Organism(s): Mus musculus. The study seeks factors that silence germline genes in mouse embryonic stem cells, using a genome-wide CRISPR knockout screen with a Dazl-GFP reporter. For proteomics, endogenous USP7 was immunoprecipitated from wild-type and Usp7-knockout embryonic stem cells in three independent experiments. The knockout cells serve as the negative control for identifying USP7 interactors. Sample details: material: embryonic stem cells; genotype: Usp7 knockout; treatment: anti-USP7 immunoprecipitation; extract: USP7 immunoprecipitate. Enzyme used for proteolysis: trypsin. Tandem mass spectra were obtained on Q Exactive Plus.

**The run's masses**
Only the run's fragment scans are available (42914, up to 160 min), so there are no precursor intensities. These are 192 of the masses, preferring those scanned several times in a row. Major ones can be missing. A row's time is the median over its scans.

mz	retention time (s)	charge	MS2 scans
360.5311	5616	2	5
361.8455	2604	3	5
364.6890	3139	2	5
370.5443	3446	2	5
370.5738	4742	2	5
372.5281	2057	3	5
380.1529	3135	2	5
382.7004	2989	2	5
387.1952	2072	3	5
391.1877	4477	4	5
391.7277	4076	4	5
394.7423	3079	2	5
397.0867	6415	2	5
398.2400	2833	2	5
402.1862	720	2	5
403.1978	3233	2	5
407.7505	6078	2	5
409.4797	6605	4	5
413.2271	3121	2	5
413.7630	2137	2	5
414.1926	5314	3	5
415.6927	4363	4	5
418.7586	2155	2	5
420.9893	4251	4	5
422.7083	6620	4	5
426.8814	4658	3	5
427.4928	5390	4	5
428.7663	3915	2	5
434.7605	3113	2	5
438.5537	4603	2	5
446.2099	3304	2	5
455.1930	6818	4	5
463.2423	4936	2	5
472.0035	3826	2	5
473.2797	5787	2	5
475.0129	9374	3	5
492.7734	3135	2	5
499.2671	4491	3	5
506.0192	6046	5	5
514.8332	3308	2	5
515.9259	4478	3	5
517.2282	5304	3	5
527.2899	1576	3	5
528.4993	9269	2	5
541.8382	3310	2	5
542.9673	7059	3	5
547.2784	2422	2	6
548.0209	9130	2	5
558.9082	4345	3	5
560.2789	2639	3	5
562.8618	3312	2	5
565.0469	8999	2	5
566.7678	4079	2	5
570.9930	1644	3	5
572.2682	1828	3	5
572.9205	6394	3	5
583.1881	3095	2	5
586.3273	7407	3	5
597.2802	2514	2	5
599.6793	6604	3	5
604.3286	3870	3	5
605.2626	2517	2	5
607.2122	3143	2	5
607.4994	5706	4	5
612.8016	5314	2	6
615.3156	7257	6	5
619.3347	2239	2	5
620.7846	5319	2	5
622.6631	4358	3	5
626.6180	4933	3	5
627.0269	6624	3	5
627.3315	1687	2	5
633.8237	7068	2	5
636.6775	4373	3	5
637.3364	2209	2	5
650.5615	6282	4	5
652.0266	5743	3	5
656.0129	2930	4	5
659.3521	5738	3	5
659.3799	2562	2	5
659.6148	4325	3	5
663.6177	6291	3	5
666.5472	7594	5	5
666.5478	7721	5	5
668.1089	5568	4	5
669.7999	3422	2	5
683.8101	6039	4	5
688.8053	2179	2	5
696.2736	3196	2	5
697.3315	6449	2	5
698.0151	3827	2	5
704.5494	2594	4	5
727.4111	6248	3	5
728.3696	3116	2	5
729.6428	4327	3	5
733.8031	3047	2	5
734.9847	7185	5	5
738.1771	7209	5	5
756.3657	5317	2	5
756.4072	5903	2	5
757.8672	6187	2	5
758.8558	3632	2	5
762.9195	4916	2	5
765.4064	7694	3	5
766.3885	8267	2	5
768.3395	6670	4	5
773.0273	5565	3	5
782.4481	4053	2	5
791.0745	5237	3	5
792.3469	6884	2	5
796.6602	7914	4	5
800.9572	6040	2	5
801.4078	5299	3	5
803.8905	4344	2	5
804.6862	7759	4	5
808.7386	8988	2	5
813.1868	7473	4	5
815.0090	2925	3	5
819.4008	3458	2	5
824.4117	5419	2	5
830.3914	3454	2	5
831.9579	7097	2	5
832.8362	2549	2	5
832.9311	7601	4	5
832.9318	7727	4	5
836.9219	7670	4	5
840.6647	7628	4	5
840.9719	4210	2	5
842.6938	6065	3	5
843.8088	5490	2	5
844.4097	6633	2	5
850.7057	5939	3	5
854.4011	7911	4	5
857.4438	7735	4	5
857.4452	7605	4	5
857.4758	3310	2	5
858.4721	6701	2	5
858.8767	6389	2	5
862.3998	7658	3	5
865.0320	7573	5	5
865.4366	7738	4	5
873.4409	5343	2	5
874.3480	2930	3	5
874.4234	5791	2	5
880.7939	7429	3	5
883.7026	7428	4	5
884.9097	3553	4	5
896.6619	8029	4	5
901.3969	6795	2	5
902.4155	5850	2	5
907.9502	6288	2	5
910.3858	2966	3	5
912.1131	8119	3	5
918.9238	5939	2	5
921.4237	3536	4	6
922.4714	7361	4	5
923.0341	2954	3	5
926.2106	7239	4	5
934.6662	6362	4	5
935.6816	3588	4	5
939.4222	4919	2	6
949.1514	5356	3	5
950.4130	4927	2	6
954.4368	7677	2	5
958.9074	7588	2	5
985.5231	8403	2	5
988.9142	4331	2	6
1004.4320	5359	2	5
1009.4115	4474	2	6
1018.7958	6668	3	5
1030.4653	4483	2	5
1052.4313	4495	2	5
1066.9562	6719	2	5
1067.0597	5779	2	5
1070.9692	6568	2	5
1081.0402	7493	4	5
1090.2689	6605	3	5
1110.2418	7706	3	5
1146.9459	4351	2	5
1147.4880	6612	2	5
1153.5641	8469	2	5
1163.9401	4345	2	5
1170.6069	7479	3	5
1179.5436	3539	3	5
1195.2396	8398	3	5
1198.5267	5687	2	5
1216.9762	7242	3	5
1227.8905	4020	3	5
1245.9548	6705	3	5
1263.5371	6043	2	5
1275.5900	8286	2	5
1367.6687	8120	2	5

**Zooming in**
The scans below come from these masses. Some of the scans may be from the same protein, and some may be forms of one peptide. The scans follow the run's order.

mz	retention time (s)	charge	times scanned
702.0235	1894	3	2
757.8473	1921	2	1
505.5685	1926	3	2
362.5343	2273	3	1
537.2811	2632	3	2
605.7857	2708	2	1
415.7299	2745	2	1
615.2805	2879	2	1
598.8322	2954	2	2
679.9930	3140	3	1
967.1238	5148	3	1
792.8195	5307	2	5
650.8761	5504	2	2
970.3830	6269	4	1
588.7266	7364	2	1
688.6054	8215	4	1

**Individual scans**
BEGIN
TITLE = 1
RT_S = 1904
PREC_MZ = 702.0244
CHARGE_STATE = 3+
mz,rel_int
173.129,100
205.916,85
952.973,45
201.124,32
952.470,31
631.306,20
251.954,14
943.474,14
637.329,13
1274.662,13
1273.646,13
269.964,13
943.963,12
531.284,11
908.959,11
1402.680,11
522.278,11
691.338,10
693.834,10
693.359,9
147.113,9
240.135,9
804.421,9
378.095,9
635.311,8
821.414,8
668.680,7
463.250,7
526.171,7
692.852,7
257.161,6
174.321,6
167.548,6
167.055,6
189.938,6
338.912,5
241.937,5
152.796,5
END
Fragment assignments: 147.113 = y1 +K | 463.250 = y4 +TSQ | 691.338 = y6 +NN | 804.421 = y7 +L | 531.284 = y9^2+ +EK | 1273.646 = y11 +PD | 637.329 = y11^2+ | 1402.680 = y12 +E | 908.959 = y16^2+ | 952.470 = y17^2+ +S | 201.124 = b2 +TV | 821.414 = b15^2+ | 257.161 = y2-18 | 522.278 = y9-18^2+ | 943.474 = y17-18^2+ | 943.963 = y17-17^2+ | 173.129 = a2 | 952.973 = y17^2+ 13C
Assignment: TVSGTQKEPDEKLNNTSQK
Estimated probability: 99%

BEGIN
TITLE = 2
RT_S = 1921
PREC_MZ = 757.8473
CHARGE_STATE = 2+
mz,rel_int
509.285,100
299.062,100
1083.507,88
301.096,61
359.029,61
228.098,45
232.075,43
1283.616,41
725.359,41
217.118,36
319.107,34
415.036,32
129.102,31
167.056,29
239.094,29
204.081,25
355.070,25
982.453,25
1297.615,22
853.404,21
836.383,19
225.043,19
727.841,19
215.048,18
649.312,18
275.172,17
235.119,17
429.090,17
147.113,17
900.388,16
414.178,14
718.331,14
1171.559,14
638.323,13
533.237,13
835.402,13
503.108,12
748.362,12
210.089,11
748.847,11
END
Fragment assignments: 147.113 = y1 +K | 275.172 = y2 +Q | 509.285 = y4 +PH | 638.323 = y5 +E | 725.359 = y6 +S | 853.404 = y7 +Q | 982.453 = y8 +E | 1083.507 = y9 +T | 1283.616 = y11 +SI | 232.075 = b2 +AC[Carbamidomethyl] | 319.107 = b3 +S | 533.237 = b5 +IT | 129.102 = y1-18 | 835.402 = y7-18 | 836.383 = y7-17 | 301.096 = b3-18 | 414.178 = b4-18 | 204.081 = a2 | 748.847 = precursor-18^2+ | 235.119 = internal PH
Assignment: AC[Carbamidomethyl]SITEQSEPHQK
Estimated probability: 99%

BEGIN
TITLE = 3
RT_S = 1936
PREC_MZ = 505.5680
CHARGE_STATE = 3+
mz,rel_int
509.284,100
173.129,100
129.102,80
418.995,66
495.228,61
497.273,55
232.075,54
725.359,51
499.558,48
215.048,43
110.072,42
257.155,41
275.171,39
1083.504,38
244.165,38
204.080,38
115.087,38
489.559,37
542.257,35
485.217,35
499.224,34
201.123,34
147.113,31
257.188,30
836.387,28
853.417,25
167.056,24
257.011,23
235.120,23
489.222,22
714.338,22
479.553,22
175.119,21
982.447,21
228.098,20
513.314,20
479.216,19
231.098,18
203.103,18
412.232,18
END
The same neutral mass as scan 2, at another charge and at about the same time. Shared peaks include that scan's b2, y1, y2, y4, y6, y7 and y9.
Fragment assignments: 147.113 = y1 +K | 275.171 = y2 +Q | 412.232 = y3 +H | 509.284 = y4 +P | 725.359 = y6 +SE | 853.417 = y7 +Q | 1083.504 = y9 +TE | 542.257 = y9^2+ | 232.075 = b2 +AC[Carbamidomethyl] | 129.102 = y1-18 | 836.387 = y7-17 | 204.080 = a2 | 110.072 = immonium H
Assignment: AC[Carbamidomethyl]SITEQSEPHQK
Estimated probability: 99%

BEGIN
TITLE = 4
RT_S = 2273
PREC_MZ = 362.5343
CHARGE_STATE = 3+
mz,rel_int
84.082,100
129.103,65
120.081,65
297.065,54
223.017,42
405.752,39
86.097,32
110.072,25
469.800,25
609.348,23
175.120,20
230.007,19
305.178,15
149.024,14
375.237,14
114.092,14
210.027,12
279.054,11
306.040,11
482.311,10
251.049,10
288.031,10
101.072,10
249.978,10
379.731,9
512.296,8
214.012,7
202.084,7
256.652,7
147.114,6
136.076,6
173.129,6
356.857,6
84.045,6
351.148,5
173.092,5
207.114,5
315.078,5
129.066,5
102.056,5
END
Fragment assignments: 175.120 = y1 +R | 375.237 = y3 +SL | 512.296 = y4 +H | 256.652 = y4^2+ | 609.348 = y5 +P | 305.178 = y5^2+ | 356.857 = precursor-17^3+ | 84.082 = immonium K-17 | 86.097 = immonium L/I | 110.072 = immonium H | 120.081 = immonium F
Assignment: KNSFPHSLR
Estimated probability: 99%

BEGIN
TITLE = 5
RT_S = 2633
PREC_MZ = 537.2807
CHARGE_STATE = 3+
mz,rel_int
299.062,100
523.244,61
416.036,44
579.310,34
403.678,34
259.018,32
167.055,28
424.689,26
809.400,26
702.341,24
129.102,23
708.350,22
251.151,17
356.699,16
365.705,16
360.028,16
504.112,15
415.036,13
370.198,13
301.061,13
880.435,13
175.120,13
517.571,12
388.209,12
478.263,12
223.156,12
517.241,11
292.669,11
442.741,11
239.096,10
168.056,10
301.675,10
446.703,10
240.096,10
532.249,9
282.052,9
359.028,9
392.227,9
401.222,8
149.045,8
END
Fragment assignments: 175.120 = y1 +R | 478.263 = y4 +TTT | 579.310 = y5 +T | 708.350 = y6 +E | 809.400 = y7 +T | 880.435 = y8 +A | 251.151 = b2 +HI | 388.209 = b3 +H | 301.675 = b5^2+ +IT | 365.705 = b6^2+ +Q | 401.222 = b7^2+ +A | 370.198 = b3-18 | 292.669 = b5-18^2+ | 356.699 = b6-18^2+ | 442.741 = b8-18^2+ | 223.156 = a2
Assignment: HIHITQATETTTTR
Estimated probability: 99%

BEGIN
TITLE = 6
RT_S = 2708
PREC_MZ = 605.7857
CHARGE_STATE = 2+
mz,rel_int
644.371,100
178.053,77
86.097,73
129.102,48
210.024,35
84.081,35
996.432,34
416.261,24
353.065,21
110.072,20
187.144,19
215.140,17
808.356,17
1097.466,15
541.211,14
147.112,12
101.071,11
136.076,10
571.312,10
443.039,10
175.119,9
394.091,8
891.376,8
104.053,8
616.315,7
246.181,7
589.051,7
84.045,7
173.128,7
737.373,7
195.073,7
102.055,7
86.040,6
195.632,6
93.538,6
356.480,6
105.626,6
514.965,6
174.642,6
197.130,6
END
Fragment assignments: 147.112 = y1 +K | 246.181 = y2 +V | 808.356 = y8 | 996.432 = y10 +GM | 1097.466 = y11 +T | 215.140 = b2 +IT | 129.102 = y1-18 | 197.130 = b2-18 | 187.144 = a2 | 84.045 = immonium E-18 | 84.081 = immonium K-17 | 86.097 = immonium L/I | 102.055 = immonium E | 104.053 = immonium M
Assignment: ITGMSSEGSDVK
Estimated probability: 90%

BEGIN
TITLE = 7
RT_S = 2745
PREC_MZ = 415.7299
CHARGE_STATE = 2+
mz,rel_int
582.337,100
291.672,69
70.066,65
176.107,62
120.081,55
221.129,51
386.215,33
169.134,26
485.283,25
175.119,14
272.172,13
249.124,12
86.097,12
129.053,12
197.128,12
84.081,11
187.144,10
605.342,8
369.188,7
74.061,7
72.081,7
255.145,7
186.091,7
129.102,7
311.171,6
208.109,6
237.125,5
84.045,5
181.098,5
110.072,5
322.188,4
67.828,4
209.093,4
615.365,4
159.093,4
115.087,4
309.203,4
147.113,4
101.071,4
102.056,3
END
Fragment assignments: 175.119 = y1 +R | 272.172 = y2 +P | 386.215 = y3 +N | 485.283 = y4 +V | 582.337 = y5 +P | 291.672 = y5^2+ | 249.124 = b2 +FT | 255.145 = y2-17 | 369.188 = y3-17 | 221.129 = a2 | 169.134 = internal PV-28 | 197.128 = internal PV | 311.171 = internal PVN | 70.066 = immonium P | 72.081 = immonium V | 74.061 = immonium T | 120.081 = immonium F
Assignment: FTPVNPR
Estimated probability: 99%

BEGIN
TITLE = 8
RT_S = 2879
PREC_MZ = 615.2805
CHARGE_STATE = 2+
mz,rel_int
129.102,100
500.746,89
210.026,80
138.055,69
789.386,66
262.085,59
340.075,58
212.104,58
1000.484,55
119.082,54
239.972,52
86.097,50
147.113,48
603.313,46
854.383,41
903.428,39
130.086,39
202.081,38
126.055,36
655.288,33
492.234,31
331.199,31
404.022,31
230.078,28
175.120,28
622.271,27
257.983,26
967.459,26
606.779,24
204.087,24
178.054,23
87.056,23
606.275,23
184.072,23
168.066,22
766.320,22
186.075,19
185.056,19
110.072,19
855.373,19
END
Fragment assignments: 147.113 = y1 +K | 331.199 = y3 +PS | 603.313 = y6 +ANS | 789.386 = y7 +W | 903.428 = y8 +N | 1000.484 = y9 +P | 500.746 = y9^2+ | 230.078 = b2 +ND | 129.102 = y1-18 | 130.086 = y1-17 | 492.234 = y9-17^2+ | 87.056 = a1 | 202.081 = a2 | 606.275 = precursor-18^2+ | 606.779 = precursor-18^2+ 13C
Assignment: NDPNWANSPSK
Estimated probability: 99%

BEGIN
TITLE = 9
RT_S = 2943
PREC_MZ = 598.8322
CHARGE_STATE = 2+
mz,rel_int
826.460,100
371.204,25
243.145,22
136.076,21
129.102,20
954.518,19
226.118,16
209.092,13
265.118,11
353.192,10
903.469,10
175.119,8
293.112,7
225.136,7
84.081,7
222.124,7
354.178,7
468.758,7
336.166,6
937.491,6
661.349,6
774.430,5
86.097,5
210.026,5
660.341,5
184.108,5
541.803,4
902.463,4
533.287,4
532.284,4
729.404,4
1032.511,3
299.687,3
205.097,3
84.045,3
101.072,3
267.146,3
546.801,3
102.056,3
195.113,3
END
Fragment assignments: 175.119 = y1 +R | 299.687 = y5^2+ | 729.404 = y6 +M | 826.460 = y7 +P | 954.518 = y8 +Q | 243.145 = b2 +NK | 371.204 = b3 +Q | 937.491 = y8-17 | 225.136 = b2-18 | 226.118 = b2-17 | 353.192 = b3-18 | 354.178 = b3-17 | 84.045 = immonium Q-17 | 84.081 = immonium K-17 | 86.097 = immonium L/I | 101.072 = immonium Q
Assignment: NKQPMPVNIR
Estimated probability: 99%

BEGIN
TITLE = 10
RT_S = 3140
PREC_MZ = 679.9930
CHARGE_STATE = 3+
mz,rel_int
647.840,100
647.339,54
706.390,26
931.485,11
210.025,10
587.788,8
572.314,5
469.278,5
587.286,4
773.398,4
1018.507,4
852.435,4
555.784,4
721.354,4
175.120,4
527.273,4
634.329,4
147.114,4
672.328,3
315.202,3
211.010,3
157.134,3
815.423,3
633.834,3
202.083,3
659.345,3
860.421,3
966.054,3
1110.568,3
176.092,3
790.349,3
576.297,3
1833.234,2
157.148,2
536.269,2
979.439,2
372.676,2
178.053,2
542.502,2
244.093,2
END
Fragment assignments: 147.114 = y1 +K | 536.269 = y6 | 721.354 = y8 +NA | 931.485 = y10 +PL | 1018.507 = y11 +S | 572.314 = b6 | 659.345 = b7 +S | 773.398 = b8 +N | 860.421 = b9 +S
Assignment: RSSGAISNSC[Carbamidomethyl]SPLNATSGSGK
Estimated probability: 90%

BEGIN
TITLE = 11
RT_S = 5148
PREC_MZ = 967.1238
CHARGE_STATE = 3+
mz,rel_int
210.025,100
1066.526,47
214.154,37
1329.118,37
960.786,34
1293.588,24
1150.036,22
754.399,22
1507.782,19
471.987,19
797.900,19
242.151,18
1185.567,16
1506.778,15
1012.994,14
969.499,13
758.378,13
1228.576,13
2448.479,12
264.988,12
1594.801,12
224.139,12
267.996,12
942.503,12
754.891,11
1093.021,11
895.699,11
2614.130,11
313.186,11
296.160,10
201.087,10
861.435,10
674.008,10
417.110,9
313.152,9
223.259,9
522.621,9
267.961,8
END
Fragment assignments: 969.499 = y9 | 1066.526 = y10 +P | 1506.778 = y15 | 861.435 = y17^2+ +QS | 1012.994 = y20^2+ +SSQ[Deamidated] | 1093.021 = y21^2+ +C[Carbamidomethyl] | 1150.036 = y22^2+ +N | 1185.567 = y23^2+ +A | 1293.588 = y25^2+ +ES | 1329.118 = y26^2+ +A | 242.151 = b2 +QI | 313.186 = b3 +A | 224.139 = b2-18 | 296.160 = b3-17 | 214.154 = a2 | 960.786 = precursor-18^3+ | 201.087 = internal AE | 313.152 = internal QSP | 1507.782 = y15 13C
Assignment: QIAESANC[Carbamidomethyl]SSQ[Deamidated]QSPAGSKPAMSYASALR at M+1
Estimated probability: 70%
Competing matches: QIAESANC[Carbamidomethyl]SSQQ[Deamidated]SPAGSKPAMSYASALR at M+1 10%; QIAESAN[Deamidated]C[Carbamidomethyl]SSQQSPAGSKPAMSYASALR at M+1 5%; another sequence or form 15%

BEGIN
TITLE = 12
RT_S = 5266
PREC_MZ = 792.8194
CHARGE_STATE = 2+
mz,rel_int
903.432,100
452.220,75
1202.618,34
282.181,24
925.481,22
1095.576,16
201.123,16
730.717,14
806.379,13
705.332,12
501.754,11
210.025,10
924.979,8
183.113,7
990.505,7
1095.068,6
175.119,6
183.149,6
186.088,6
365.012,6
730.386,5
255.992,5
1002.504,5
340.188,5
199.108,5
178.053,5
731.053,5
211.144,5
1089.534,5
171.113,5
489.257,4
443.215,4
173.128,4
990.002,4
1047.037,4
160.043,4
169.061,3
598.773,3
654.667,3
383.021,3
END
Fragment assignments: -
Assignment: no confident match

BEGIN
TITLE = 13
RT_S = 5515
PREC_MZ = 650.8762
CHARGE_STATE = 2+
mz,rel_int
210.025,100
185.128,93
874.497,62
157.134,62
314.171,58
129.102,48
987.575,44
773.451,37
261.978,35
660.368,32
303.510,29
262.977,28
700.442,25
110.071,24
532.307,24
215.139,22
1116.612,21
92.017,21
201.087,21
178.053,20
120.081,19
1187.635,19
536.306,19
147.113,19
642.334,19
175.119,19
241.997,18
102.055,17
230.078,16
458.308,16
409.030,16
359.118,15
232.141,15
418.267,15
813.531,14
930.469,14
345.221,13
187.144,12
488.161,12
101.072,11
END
Fragment assignments: 147.113 = y1 +K | 418.267 = y4 +SAI | 532.307 = y5 +N | 660.368 = y6 +Q | 773.451 = y7 +L | 874.497 = y8 +T | 987.575 = y9 +L | 1116.612 = y10 +E | 185.128 = b2 +IA | 314.171 = b3 +E | 129.102 = y1-18 | 157.134 = a2 | 187.144 = internal LT-28 | 201.087 = internal AE | 215.139 = internal LT | 101.072 = immonium Q | 102.055 = immonium E
Assignment: IAELTLQNSAIK
Estimated probability: 99%

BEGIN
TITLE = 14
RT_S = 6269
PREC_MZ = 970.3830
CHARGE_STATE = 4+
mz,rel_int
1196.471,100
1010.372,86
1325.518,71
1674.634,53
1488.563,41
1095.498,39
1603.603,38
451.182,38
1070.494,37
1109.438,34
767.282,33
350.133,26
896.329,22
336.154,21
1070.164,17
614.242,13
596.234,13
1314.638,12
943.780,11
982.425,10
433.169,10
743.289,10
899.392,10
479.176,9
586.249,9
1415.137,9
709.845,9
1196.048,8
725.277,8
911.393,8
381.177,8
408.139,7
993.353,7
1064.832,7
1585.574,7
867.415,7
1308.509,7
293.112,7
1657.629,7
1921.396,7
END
Fragment assignments: -
Assignment: no confident match

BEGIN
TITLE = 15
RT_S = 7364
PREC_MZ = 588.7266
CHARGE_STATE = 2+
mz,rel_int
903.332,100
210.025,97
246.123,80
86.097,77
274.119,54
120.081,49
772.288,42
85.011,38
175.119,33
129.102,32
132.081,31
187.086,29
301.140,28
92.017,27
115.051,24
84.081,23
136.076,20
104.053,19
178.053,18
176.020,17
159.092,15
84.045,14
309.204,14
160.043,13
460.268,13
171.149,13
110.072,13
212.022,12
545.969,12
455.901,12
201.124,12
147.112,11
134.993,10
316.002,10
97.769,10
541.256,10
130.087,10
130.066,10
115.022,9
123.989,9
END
Fragment assignments: -
Assignment: none found

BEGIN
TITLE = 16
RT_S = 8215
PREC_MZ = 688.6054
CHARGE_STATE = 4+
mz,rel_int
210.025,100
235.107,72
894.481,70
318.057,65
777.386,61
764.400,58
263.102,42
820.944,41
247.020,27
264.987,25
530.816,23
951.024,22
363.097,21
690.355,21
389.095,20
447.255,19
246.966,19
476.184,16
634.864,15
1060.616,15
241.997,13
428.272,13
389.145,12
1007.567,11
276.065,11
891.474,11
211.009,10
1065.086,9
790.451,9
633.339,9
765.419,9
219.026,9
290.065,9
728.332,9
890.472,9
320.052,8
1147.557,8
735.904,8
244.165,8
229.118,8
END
Fragment assignments: 428.272 = y3 +RPR | 1060.616 = y9 | 530.816 = y9^2+ | 634.864 = y11^2+ +AH | 735.904 = y13^2+ +SD | 764.400 = y14^2+ +G | 820.944 = y15^2+ +L | 894.481 = y16^2+ +F | 951.024 = y17^2+ +I | 1007.567 = y18^2+ +L | 1065.086 = y19^2+ +D | 263.102 = b2 +DF | 235.107 = a2 | 229.118 = internal DL | 276.065 = internal C[Carbamidomethyl]D | 363.097 = internal SC[Carbamidomethyl]D | 389.145 = internal C[Carbamidomethyl]DL
Assignment: DFLSC[Carbamidomethyl]DLIFLGSDAHPPLLPDRPR
Estimated probability: 90%

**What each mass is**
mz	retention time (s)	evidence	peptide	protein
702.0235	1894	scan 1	TVSGTQKEPDEKLNNTSQK	Znf106
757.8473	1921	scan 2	AC[Carbamidomethyl]SITEQSEPHQK	Znf106
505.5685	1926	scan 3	AC[Carbamidomethyl]SITEQSEPHQK	Znf106
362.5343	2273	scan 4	KNSFPHSLR	Znf106
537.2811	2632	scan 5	HIHITQATETTTTR	Clint1
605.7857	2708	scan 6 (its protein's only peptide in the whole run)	ITGMSSEGSDVK	Tet1 (rests on one peptide)
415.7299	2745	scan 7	FTPVNPR	Spice1
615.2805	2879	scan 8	NDPNWANSPSK	Gjb5
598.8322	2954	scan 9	NKQPMPVNIR	Chtop
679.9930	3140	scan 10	RSSGAISNSC[Carbamidomethyl]SPLNATSGSGK	Spice1
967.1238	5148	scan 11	QIAESANC[Carbamidomethyl]SSQ[Deamidated]QSPAGSKPAMSYASALR at M+1 (uncertain)	Helz
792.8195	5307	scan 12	not assigned	-
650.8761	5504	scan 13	IAELTLQNSAIK	Spice1
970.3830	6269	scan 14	not assigned	-
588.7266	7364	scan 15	not assigned	-
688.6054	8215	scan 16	DFLSC[Carbamidomethyl]DLIFLGSDAHPPLLPDRPR	Gjb5

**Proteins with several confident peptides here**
- Scans 1, 2, 3 and 4: 3 peptides of Zinc finger protein 106 (Znf106, O88466). These scans cover residues 166-174, 449-461 and 538-556 of its 1888 residues.
- Scans 7, 10 and 13: 3 peptides of Spindle and centriole-associated protein 1 (Spice1, Q8C804). These scans cover residues 676-687 and 814-841 of its 860 residues.
- Scans 8 and 16: 2 peptides of Gap junction beta-5 protein (Gjb5, Q02739). These scans cover residues 227-237 and 240-263 of its 271 residues.